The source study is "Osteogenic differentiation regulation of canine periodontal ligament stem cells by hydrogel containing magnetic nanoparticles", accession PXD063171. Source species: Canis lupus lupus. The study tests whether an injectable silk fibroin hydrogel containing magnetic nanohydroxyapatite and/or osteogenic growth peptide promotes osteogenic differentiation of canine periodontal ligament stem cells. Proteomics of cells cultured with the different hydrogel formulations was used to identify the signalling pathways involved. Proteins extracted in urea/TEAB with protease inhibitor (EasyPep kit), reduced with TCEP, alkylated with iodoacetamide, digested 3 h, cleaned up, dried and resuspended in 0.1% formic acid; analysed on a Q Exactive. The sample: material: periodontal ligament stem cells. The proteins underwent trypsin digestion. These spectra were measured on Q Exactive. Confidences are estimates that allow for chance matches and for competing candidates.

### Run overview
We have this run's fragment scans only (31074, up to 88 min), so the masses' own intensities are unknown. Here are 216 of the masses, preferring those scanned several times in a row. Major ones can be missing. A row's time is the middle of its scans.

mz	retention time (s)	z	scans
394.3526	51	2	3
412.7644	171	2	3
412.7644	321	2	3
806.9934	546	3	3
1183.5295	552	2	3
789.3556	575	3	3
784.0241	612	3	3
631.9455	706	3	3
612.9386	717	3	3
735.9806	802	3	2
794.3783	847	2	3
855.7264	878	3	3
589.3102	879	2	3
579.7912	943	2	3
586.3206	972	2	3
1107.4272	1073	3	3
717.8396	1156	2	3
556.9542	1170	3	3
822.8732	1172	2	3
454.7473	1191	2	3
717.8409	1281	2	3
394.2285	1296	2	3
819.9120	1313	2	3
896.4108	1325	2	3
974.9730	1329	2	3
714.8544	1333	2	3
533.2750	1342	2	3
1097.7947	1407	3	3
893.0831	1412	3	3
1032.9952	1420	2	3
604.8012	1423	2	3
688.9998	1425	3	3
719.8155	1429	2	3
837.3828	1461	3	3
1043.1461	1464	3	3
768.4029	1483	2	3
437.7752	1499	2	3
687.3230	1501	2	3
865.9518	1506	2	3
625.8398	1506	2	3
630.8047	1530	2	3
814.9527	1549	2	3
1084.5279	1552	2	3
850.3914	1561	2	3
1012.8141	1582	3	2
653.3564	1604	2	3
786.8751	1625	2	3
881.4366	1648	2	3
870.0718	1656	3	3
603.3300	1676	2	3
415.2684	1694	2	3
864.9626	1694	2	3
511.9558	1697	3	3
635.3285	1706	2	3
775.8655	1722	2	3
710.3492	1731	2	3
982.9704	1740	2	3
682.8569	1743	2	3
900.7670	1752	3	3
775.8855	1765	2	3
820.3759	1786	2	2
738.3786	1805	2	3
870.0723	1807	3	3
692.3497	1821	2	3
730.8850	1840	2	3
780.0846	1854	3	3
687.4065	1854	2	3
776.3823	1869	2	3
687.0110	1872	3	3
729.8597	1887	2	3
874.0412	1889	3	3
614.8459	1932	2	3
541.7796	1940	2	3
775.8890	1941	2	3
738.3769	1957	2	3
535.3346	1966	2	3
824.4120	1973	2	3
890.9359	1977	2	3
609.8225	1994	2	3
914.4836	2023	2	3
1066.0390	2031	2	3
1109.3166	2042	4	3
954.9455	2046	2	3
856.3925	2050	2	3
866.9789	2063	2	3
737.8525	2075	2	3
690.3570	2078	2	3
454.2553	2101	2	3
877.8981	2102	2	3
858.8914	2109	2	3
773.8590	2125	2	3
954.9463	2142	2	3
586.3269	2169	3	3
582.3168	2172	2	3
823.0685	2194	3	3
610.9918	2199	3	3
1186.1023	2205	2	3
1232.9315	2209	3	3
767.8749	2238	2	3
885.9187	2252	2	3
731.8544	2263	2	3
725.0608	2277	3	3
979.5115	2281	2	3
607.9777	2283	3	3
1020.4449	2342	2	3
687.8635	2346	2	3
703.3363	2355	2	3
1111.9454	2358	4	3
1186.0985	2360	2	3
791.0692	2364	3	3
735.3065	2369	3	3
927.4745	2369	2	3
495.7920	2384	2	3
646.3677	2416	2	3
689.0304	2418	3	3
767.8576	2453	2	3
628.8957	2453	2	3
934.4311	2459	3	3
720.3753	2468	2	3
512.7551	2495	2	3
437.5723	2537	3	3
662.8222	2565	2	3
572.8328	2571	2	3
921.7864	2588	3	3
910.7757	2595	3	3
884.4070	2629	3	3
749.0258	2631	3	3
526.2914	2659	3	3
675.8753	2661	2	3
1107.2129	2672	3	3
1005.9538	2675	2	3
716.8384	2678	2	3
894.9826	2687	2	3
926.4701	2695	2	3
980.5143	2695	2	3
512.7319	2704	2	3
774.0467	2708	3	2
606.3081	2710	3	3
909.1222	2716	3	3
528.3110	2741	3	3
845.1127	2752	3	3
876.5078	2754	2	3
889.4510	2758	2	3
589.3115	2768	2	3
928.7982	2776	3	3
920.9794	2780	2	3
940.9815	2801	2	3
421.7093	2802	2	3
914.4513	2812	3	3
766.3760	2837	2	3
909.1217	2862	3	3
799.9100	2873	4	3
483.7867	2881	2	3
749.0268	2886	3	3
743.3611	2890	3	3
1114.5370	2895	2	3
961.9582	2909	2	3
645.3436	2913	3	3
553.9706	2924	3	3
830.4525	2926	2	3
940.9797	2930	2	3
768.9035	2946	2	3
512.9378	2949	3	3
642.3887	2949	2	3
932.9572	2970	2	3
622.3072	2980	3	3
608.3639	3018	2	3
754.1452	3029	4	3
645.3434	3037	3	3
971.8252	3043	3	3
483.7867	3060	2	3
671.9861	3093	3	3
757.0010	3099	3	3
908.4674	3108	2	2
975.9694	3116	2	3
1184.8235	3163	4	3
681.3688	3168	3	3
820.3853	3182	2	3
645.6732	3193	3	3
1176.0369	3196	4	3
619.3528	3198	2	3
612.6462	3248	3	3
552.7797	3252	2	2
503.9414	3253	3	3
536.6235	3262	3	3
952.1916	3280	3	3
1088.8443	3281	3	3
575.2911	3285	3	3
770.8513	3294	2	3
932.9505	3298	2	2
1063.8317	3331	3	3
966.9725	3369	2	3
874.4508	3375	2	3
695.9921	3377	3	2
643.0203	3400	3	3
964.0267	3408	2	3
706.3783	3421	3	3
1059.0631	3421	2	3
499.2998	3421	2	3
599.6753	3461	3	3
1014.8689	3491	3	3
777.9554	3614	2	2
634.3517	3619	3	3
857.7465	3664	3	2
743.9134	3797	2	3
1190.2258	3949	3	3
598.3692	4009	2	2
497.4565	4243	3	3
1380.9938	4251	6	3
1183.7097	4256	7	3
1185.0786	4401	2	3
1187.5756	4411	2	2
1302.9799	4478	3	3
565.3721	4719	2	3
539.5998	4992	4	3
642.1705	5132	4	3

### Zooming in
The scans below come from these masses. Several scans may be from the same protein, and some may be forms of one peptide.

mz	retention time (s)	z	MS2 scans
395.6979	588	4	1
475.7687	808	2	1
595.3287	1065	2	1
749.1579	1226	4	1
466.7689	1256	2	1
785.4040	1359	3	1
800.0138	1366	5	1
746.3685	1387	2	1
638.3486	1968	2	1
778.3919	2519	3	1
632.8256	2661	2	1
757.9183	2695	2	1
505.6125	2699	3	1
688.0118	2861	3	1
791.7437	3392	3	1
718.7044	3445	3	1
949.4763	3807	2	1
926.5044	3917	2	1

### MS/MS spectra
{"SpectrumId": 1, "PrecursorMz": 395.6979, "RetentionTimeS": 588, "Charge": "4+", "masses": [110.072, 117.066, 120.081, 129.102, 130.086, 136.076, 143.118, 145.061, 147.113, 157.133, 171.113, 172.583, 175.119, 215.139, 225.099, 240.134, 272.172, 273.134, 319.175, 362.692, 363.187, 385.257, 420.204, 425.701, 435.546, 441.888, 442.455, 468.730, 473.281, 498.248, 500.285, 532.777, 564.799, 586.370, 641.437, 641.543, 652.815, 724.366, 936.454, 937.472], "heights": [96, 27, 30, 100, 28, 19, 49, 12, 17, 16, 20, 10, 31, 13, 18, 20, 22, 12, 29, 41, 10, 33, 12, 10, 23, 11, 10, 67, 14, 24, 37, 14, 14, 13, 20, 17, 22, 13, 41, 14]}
Leading candidate: SGLEEKPDSHDIPR
Probability correct: 99%
From: Cytochrome c oxidase assembly homolog COX15 (COX15, A0A8C0RNU1)
Identified fragments:
  110.072 H immonium
  117.066 a2
  143.118 GL-28 internal
  145.061 b2
  171.113 GL internal
  175.119 y1
  225.099 SH internal
  240.134 b3-18
  272.172 y2
  319.175 y5(2+)
  362.692 y6(2+)
  385.257 y3
  420.204 y7(2+)
  468.730 y8(2+)
  498.248 y13(3+)
  500.285 y4
  532.777 y9(2+)
  652.815 y11-18(2+)
  724.366 y6
  936.454 y8

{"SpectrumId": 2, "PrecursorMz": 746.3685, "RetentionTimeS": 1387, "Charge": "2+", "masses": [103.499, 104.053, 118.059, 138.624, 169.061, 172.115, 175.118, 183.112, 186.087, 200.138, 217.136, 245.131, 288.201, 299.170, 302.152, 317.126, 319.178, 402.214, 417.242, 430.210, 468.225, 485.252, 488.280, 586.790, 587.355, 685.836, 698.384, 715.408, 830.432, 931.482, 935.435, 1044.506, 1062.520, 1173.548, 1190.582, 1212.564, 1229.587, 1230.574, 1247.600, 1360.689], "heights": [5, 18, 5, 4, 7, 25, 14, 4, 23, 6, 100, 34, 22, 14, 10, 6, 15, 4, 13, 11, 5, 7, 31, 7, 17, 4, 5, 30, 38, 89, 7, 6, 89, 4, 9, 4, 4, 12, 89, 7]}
Leading candidate: MLGQMTDQVAELR
Probability correct: 99%
From: Vinculin (VCL, A0A8C0REK5)
Identified fragments:
  104.053 M immonium
  175.118 y1
  186.087 GQ internal
  217.136 a2
  245.131 b2
  288.201 y2
  299.170 LGQ internal
  302.152 b3
  317.126 GQM internal
  402.214 a4
  417.242 y3
  430.210 b4
  488.280 y4
  586.790 y10-18(2+)
  587.355 y5
  698.384 y6-17
  715.408 y6
  830.432 y7
  931.482 y8
  1044.506 y9-18
  1062.520 y9
  1173.548 y10-17
  1190.582 y10
  1229.587 y11-18
  1230.574 y11-17
  1247.600 y11
  1360.689 y12

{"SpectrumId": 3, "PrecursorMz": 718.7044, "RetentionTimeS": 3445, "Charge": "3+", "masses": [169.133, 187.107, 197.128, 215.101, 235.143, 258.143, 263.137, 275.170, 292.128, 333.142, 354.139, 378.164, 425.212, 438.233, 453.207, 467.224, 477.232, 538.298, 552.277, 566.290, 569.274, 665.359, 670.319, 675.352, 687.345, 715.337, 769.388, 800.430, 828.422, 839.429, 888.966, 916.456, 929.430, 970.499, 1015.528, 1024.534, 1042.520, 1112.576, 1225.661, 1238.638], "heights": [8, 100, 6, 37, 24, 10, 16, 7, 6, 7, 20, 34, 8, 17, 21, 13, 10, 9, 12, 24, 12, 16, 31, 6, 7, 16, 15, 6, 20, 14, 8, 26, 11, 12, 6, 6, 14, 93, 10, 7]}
Leading candidate: DVYVVTDHIPVFVTMYQK
Probability correct: 99%
From: Transmembrane glycoprotein NMB (LOC119868892, A0A8C0PKR3)
Identified fragments:
  169.133 PV-28 internal
  187.107 a2
  197.128 PV internal
  215.101 b2
  235.143 VY-28 internal
  258.143 y2-17
  263.137 VY internal
  275.170 y2
  292.128 YQ internal
  354.139 TDH internal
  378.164 b3
  438.233 y3
  453.207 VTDH internal
  467.224 TDHI internal
  477.232 b4
  569.274 y4
  670.319 y5
  675.352 PVFVTM internal
  769.388 y6
  839.429 y14(2+)
  888.966 y15(2+)
  916.456 y7
  929.430 b8
  970.499 y16(2+)
  1015.528 y8
  1042.520 b9
  1112.576 y9
  1225.661 y10
  1238.638 b11

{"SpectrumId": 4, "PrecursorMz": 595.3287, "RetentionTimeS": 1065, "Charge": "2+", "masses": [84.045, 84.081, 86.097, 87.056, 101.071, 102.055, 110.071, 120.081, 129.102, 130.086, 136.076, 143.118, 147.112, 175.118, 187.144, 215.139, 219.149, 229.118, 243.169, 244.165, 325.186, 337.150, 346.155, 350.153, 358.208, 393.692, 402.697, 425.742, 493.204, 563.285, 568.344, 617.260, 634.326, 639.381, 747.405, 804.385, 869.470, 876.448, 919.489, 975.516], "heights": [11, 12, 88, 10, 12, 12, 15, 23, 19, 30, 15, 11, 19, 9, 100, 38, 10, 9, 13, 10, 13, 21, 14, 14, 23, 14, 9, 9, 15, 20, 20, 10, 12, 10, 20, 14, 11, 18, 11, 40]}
Leading candidate: TIVEEQMVLK
Probability correct: 90%
From: Complex I assembly factor ACAD9, mitochondrial (A0A8C0NPI6)
Identified fragments:
  84.045 E-18 immonium
  84.081 K-17 immonium
  86.097 L/I immonium
  101.071 Q immonium
  102.055 E immonium
  129.102 y1-18
  130.086 y1-17
  147.112 y1
  187.144 a2
  215.139 b2
  229.118 VE internal
  243.169 y2-17
  747.405 y6
  876.448 y7
  975.516 y8

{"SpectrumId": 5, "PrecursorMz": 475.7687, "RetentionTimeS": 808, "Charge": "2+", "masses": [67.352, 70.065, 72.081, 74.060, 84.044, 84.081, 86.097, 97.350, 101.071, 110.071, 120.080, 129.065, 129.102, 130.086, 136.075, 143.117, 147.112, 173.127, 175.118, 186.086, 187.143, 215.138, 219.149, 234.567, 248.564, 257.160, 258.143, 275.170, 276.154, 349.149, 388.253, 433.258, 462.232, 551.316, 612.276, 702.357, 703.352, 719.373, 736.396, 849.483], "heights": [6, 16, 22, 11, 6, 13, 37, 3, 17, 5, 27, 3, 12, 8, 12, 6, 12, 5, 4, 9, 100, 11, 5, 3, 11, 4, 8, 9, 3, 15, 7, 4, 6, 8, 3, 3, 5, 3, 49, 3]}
Leading candidate: TLGQYLQK
Probability correct: 99%
From: Transmembrane glycoprotein NMB (LOC119868892, A0A8C0PKR3)
Identified fragments:
  74.060 a1
  84.044 Q-17 immonium
  84.081 K-17 immonium
  86.097 L/I immonium
  101.071 Q immonium
  129.102 y1-18
  130.086 y1-17
  136.075 Y immonium
  147.112 y1
  186.086 GQ internal
  187.143 a2
  215.138 b2
  257.160 y2-18
  258.143 y2-17
  275.170 y2
  349.149 GQY internal
  388.253 y3
  462.232 LGQY internal
  551.316 y4
  719.373 y6-17
  736.396 y6
  849.483 y7

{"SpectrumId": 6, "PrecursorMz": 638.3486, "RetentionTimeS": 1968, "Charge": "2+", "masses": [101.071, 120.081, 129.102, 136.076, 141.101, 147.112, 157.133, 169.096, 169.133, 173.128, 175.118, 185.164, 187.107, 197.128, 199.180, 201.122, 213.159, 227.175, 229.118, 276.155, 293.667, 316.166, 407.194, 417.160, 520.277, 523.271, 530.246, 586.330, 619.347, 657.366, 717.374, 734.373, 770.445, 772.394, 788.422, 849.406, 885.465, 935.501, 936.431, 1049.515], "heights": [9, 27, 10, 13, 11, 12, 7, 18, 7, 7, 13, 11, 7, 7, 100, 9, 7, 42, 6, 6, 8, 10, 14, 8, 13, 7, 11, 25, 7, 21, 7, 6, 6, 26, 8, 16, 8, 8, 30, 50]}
Leading candidate: LILSDDVLMEK
Probability correct: 99%
From: RBR-type E3 ubiquitin transferase (RNF19A, A0A8C0YZZ7)
Identified fragments:
  129.102 y1-18
  147.112 y1
  173.128 LS-28 internal
  185.164 VL-28 internal
  199.180 a2
  201.122 LS internal
  213.159 VL internal
  227.175 b2
  276.155 y2
  407.194 y3
  417.160 SDDV internal
  520.277 y4
  619.347 y5
  734.373 y6
  849.406 y7
  936.431 y8
  1049.515 y9

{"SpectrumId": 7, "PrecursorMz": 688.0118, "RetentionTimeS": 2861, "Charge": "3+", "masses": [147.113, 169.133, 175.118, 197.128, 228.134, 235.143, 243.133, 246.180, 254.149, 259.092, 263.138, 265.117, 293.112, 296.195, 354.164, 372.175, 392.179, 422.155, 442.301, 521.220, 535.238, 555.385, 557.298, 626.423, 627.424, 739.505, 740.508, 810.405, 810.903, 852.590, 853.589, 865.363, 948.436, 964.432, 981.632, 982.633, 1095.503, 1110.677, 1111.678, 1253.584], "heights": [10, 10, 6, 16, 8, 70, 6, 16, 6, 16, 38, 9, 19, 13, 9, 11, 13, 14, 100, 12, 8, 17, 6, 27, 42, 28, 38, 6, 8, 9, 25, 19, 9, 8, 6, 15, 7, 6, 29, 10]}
Leading candidate: LNNTPGVISAFSTMMSVHR
Probability correct: 90%
From: ATP synthase peripheral stalk subunit OSCP, mitochondrial (ATP5PO, A0A8C0T362)
Identified fragments:
  175.118 y1
  228.134 b2
  810.405 y15(2+)
  810.903 y15(2+)+i
  948.436 y8
  1095.503 y9
  1253.584 y11
Another precursor seems to contribute: VYEELLAIPVVK/2 at m/z 686.91, with y1 147.113, y2 246.180, b2 263.138, b3 392.179, y4 442.301, b4 521.220, y5 555.385, y6 626.423, y7 739.505, y8 852.590, y9 981.632, y10 1110.677

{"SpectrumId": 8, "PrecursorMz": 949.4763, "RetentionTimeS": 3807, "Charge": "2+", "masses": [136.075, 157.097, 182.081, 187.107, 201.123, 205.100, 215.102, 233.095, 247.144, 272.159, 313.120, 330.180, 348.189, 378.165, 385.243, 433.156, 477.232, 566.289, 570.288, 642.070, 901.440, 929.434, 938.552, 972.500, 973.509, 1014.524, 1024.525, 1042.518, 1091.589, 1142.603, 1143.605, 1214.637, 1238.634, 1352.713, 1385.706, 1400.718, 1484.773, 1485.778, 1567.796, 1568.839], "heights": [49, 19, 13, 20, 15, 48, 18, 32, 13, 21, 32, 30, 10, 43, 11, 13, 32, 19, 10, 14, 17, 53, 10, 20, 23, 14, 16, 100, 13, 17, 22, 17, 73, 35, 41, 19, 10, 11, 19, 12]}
Against scan 3, this peptide measures about 256.15 Da lighter. Shared peaks include scan 3's b2, b3, b4, b8, b9 and b11. Shifted by that mass: scan 3's y3 to 182.081 (y1 here), y4 to 313.120 (y2 here).
Leading candidate: DVYVVTDHIPVFVTMY
Probability correct: 99%
From: Transmembrane glycoprotein NMB (LOC119868892, A0A8C0PKR3)
Identified fragments:
  136.075 Y immonium
  182.081 y1
  187.107 a2
  201.123 VT internal
  205.100 TM-28 internal
  215.102 b2
  233.095 TM internal
  247.144 VF internal
  313.120 y2
  330.180 FVT-18 internal
  348.189 FVT internal
  378.165 b3
  477.232 b4
  570.288 b10(2+)
  901.440 a8
  929.434 b8
  1014.524 a9
  1042.518 b9
  1238.634 b11
  1385.706 b12
  1484.773 b13
  1485.778 b13+i

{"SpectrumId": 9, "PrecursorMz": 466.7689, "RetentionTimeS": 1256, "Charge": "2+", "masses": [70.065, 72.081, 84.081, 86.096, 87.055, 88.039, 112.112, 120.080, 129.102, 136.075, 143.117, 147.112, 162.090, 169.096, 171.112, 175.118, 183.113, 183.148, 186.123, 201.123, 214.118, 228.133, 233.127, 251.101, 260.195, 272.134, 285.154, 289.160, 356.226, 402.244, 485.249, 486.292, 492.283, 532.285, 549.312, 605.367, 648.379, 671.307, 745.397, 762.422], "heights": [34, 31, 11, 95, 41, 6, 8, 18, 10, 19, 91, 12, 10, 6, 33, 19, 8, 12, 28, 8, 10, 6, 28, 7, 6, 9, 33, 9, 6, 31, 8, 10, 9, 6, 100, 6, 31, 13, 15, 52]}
Leading candidate: GLNVFLNR
Probability correct: 99%
From: Transmembrane glycoprotein NMB (LOC119868892, A0A8C0PKR3)
Identified fragments:
  72.081 V immonium
  86.096 L/I immonium
  87.055 N immonium
  120.080 F immonium
  143.117 a2
  171.112 b2
  175.118 y1
  186.123 NV-28 internal
  214.118 NV internal
  228.133 LN internal
  272.134 y2-17
  285.154 b3
  289.160 y2
  402.244 y3
  532.285 y4-17
  549.312 y4
  648.379 y5
  745.397 y6-17
  762.422 y6

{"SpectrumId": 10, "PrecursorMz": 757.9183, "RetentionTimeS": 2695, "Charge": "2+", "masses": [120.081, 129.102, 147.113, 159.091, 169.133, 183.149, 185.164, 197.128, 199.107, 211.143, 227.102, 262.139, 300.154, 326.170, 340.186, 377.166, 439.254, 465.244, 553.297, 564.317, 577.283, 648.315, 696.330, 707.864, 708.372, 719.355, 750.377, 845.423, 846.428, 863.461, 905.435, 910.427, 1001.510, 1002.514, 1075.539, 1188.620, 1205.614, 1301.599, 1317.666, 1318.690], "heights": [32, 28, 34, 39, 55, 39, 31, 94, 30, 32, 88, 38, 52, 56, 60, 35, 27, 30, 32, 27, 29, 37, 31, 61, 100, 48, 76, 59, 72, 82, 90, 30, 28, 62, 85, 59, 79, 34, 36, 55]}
Leading candidate: VPIENVLGEVGGGFK
Probability correct: 99%
From: Complex I assembly factor ACAD9, mitochondrial (A0A8C0NPI6)
Identified fragments:
  120.081 F immonium
  129.102 y1-18
  147.113 y1
  169.133 a2
  197.128 b2
  300.154 LGE internal
  340.186 PIE internal
  439.254 b4
  465.244 y5
  553.297 b5
  564.317 y6
  708.372 y14(2+)
  750.377 y8
  846.428 y9-17
  863.461 y9
  1205.614 y12
  1318.690 y13
Another precursor seems to contribute: LVDYLDVGFDTTR/2 at m/z 757.38, with y6 696.330, b6 719.355, y8 910.427, y11 1301.599

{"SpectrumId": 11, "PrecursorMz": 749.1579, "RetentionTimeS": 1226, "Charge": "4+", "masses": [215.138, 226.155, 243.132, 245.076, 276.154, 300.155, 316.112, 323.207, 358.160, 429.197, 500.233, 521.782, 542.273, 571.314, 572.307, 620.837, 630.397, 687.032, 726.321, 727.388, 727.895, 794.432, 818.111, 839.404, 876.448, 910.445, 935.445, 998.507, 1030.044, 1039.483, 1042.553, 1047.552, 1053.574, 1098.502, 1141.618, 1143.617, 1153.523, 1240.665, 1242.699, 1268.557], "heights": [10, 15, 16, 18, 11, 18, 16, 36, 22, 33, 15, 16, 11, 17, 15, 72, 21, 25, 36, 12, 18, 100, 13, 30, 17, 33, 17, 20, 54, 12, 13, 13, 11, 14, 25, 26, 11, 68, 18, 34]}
Leading candidate: LADELAPPKPPLPEGEVPPPRPPPPEEK
Probability correct: 90%
From: Vinculin (VCL, A0A8C0REK5)
Identified fragments:
  215.138 EL-28 internal
  226.155 PK internal
  243.132 EL internal
  245.076 DE internal
  276.154 y2
  300.155 b3
  316.112 ADE internal
  323.207 PPK internal
  358.160 DEL internal
  429.197 b4
  572.307 y10(2+)
  620.837 y11(2+)
  630.397 PPKPPL internal
  687.032 y19(3+)
  794.432 y22(3+)
  818.111 y23(3+)
  876.448 y16(2+)
  1030.044 y19(2+)
  1143.617 y10
  1240.665 y11
  1242.699 b12

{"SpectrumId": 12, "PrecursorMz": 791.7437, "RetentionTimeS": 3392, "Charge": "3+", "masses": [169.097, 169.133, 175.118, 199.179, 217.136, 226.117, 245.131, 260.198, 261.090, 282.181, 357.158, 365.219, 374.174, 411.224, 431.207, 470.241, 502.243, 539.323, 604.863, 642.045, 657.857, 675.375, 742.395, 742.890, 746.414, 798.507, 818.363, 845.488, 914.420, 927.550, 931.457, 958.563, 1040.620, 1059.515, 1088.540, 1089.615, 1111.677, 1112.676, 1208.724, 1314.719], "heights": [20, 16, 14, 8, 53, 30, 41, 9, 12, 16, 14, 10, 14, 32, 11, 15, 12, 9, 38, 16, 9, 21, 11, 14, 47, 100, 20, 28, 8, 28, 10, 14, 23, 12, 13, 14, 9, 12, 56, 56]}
Leading candidate: C[+57.0215]K[+43.0058]VAMANIQPQMLVAGATSIAR
Probability correct: 75%
Runners-up: [+43.0058]-C[+57.0215]KVAMANIQPQMLVAGATSIAR (confidence 15%)
The site of the modification is ambiguous.
From: Vinculin (VCL, A0A8C0REK5)
Identified fragments, taking the likeliest candidate:
  175.118 y1
  357.158 PQM internal
  431.207 b3
  470.241 PQML internal
  502.243 b4
  657.857 y13(2+)
  675.375 y7
  746.414 y8
  818.363 b7
  845.488 y9
  914.420 b8-17
  931.457 b8
  958.563 y10
  1059.515 b9
  1089.615 y11
  1314.719 y13

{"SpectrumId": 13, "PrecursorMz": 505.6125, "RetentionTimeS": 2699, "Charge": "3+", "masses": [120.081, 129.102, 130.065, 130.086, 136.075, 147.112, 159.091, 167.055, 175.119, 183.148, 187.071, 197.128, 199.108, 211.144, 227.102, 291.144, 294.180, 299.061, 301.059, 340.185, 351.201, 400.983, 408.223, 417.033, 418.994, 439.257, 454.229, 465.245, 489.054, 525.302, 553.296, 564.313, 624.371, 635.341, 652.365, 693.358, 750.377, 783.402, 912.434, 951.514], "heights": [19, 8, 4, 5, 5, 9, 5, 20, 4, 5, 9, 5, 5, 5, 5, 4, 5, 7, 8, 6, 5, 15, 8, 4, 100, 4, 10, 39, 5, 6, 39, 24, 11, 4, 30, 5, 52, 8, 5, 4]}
Same neutral mass as scan 10, in a different charge state and at about the same time. Recurring here: that scan's b2, b4, b5, y1, y5, y6 and y8.
Leading candidate: VPIENVLGEVGGGFK
Probability correct: 99%
From: Complex I assembly factor ACAD9, mitochondrial (A0A8C0NPI6)
Identified fragments:
  120.081 F immonium
  129.102 y1-18
  130.086 y1-17
  147.112 y1
  183.148 PI-28 internal
  187.071 GE internal
  197.128 b2
  211.144 PI internal
  294.180 y2
  340.185 PIE internal
  351.201 y3
  408.223 y4
  439.257 b4
  454.229 PIEN internal
  465.245 y5
  525.302 a5
  553.296 b5
  564.313 y6
  624.371 a6
  635.341 b6-17
  652.365 b6
  693.358 y7
  750.377 y8
  951.514 b9

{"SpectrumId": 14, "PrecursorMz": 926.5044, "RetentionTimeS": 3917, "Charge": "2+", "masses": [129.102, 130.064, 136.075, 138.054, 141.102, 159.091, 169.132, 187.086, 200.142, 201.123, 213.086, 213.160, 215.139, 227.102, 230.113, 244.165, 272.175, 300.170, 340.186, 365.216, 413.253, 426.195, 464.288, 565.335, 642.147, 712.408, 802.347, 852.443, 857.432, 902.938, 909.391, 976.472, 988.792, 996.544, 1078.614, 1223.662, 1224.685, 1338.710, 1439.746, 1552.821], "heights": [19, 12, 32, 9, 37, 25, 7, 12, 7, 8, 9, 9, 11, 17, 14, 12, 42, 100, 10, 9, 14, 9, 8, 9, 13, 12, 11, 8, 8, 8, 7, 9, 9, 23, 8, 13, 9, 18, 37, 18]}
Leading candidate: IWITN[+0.9840]GGIANVFTVFAK
Probability correct: 99%
From: Complex I assembly factor ACAD9, mitochondrial (A0A8C0NPI6)
Identified fragments:
  129.102 y1-18
  159.091 W immonium
  201.123 y2-17
  215.139 IT internal
  272.175 a2
  300.170 b2
  365.216 y3
  413.253 b3
  464.288 y4
  565.335 y5
  712.408 y6
  996.544 y9
  1223.662 y12
  1338.710 y13
  1439.746 y14
  1552.821 y15

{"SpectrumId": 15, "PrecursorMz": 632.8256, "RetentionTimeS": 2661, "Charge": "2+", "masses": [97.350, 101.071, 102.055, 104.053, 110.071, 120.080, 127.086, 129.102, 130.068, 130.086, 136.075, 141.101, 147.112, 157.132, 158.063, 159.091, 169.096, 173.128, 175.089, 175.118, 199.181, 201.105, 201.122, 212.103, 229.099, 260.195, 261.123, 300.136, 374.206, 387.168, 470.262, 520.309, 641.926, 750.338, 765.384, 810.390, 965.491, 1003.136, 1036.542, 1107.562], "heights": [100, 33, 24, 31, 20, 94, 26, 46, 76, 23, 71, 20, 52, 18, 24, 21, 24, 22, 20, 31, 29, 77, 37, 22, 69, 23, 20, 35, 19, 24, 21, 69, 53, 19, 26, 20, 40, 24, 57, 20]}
Leading candidate: [+26.0157]-MAASIMNPYIK
Probability correct: 90%
From: ATP synthase peripheral stalk subunit OSCP, mitochondrial (ATP5PO, A0A8C0T362)
Identified fragments:
  104.053 M immonium
  129.102 y1-18
  130.068 a1
  130.086 y1-17
  136.075 Y immonium
  147.112 y1
  158.063 b1
  173.128 SI-28 internal
  201.105 a2
  201.122 SI internal
  212.103 NP internal
  229.099 b2
  260.195 y2
  261.123 PY internal
  300.136 b3
  374.206 PYI internal
  387.168 b4
  520.309 y4
  765.384 y6
  1036.542 y9

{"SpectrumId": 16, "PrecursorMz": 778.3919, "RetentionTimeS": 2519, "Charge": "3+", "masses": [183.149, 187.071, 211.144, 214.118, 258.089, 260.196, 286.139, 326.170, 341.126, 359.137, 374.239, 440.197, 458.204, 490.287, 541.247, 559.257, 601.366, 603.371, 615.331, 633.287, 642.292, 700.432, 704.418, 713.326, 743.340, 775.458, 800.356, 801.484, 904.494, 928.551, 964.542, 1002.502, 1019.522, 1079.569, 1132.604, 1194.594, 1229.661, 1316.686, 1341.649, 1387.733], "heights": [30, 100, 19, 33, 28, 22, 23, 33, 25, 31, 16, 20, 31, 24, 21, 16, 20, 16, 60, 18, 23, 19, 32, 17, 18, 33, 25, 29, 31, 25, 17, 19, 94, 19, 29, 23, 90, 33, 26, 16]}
Leading candidate: GEVPC[+57.0215]TVTTASPLDEATLTELK picked at isotope +1
Probability correct: 99%
From: ATP synthase peripheral stalk subunit OSCP, mitochondrial (ATP5PO, A0A8C0T362)
Identified fragments:
  183.149 PL-28 internal
  187.071 b2
  211.144 PL internal
  258.089 PC[+57.0215] internal
  260.196 y2
  286.139 b3
  326.170 EVP internal
  341.126 PC[+57.0215]T-18 internal
  359.137 PC[+57.0215]T internal
  458.204 VPC[+57.0215]T internal
  490.287 y4
  603.371 y5
  615.331 y11(2+)
  704.418 y6
  743.340 b7
  775.458 y7
  904.494 y8
  1002.502 y9-17
  1019.522 y9
  1132.604 y10
  1229.661 y11
  1316.686 y12
  1387.733 y13

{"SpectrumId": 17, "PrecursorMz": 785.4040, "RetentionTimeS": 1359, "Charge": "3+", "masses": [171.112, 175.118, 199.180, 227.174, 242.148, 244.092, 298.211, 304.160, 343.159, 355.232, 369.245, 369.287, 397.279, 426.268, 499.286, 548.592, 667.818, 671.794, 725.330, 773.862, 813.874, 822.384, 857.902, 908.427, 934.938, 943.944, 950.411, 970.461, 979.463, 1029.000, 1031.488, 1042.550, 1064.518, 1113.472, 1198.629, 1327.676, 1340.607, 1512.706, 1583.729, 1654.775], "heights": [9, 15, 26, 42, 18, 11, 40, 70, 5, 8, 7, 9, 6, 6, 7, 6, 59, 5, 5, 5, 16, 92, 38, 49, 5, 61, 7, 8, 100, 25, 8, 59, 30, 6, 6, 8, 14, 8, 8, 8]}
Leading candidate: LLAVAATAPPDAPSREEVFDER
Probability correct: 99%
From: Vinculin (VCL, A0A8C0REK5)
Identified fragments:
  171.112 AV internal
  175.118 y1
  199.180 a2
  227.174 b2
  242.148 AVA internal
  298.211 b3
  304.160 y2
  355.232 LAVA internal
  369.287 a4
  397.279 b4
  667.818 y11(2+)
  725.330 y12(2+)
  773.862 y13(2+)
  813.874 y14-17(2+)
  822.384 y14(2+)
  857.902 y15(2+)
  908.427 y16(2+)
  934.938 y17-18(2+)
  943.944 y17(2+)
  970.461 y18-18(2+)
  979.463 y18(2+)
  1029.000 y19(2+)
  1064.518 y20(2+)

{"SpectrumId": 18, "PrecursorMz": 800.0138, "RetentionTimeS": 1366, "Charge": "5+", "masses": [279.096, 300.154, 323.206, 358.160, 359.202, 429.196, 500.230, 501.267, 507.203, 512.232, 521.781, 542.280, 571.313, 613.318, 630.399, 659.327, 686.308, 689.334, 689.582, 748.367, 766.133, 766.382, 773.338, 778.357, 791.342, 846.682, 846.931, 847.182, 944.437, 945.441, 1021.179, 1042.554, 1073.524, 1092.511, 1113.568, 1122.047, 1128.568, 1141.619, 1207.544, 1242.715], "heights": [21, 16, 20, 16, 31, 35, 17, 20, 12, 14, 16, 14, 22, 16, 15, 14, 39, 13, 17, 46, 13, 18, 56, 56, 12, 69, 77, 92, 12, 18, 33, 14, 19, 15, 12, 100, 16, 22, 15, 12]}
Against scan 11, this peptide measures about 1002.43 Da heavier. Shared peaks include scan 11's b3, b4 and b12. Shifted by that mass, divided by the ion's charge: that scan's y10(2+) to 1073.524 (y18(2+) here), y11(2+) to 1122.047 (y19(2+) here), y19(3+) to 1021.179 (y27(3+) here), y22(3+) to 1128.568 (y30(3+) here).
Leading candidate: LADELAPPKPPLPEGEVPPPRPPPPEEKDEEFPEQK
Probability correct: 90%
From: Vinculin (VCL, A0A8C0REK5)
Identified fragments:
  300.154 b3
  323.206 PPK internal
  358.160 DEL internal
  429.196 b4
  501.267 y4
  512.232 PEGEV internal
  542.280 b5
  613.318 b6
  630.399 PPKPPL internal
  748.367 y19(3+)
  1021.179 y27(3+)
  1073.524 y18(2+)
  1122.047 y19(2+)
  1128.568 y30(3+)
  1242.715 b12

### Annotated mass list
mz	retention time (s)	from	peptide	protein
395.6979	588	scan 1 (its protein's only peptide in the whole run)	SGLEEKPDSHDIPR	COX15 (rests on one peptide)
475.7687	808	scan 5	TLGQYLQK	Transmembrane glycoprotein NMB (A0A8C0PKR3)
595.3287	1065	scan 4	TIVEEQMVLK	Complex I assembly factor ACAD9, mitochondrial (A0A8C0NPI6)
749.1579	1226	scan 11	LADELAPPKPPLPEGEVPPPRPPPPEEK	VCL
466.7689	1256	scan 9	GLNVFLNR	Transmembrane glycoprotein NMB (A0A8C0PKR3)
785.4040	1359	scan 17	LLAVAATAPPDAPSREEVFDER	VCL
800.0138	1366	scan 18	LADELAPPKPPLPEGEVPPPRPPPPEEKDEEFPEQK	VCL
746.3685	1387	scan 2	MLGQMTDQVAELR	VCL
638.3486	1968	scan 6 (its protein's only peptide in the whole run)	LILSDDVLMEK	RNF19A (rests on one peptide)
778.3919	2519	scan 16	GEVPC[+57.0215]TVTTASPLDEATLTELK picked at isotope +1	ATP5PO
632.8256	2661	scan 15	[+26.0157]-MAASIMNPYIK	ATP5PO
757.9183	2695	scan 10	VPIENVLGEVGGGFK	Complex I assembly factor ACAD9, mitochondrial (A0A8C0NPI6)
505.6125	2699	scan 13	VPIENVLGEVGGGFK	Complex I assembly factor ACAD9, mitochondrial (A0A8C0NPI6)
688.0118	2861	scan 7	LNNTPGVISAFSTMMSVHR	ATP5PO
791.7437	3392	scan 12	C[+57.0215]K[+43.0058]VAMANIQPQMLVAGATSIAR (site uncertain)	VCL
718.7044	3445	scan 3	DVYVVTDHIPVFVTMYQK	Transmembrane glycoprotein NMB (A0A8C0PKR3)
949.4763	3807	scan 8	DVYVVTDHIPVFVTMY	Transmembrane glycoprotein NMB (A0A8C0PKR3)
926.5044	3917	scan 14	IWITN[+0.9840]GGIANVFTVFAK	Complex I assembly factor ACAD9, mitochondrial (A0A8C0NPI6)

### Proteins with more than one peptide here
- Scans 2, 11, 12, 17 and 18: 5 peptides of Vinculin (VCL, A0A8C0REK5). These scans cover residues 327-339, 608-629, 737-758 and 854-889 of its 1134 residues.
- Scans 3, 5, 8 and 9: 4 peptides of Transmembrane glycoprotein NMB (LOC119868892, A0A8C0PKR3). These scans cover residues 219-226, 268-285 and 567-574 of its 597 residues.
- Scans 4, 10, 13 and 14: 3 peptides of Complex I assembly factor ACAD9, mitochondrial (A0A8C0NPI6). These scans cover residues 212-228, 280-294 and 522-531 of its 626 residues.
- Scans 7, 15 and 16: 3 peptides of ATP synthase peripheral stalk subunit OSCP, mitochondrial (ATP5PO, A0A8C0T362). These scans cover residues 81-91 and 125-165 of its 220 residues.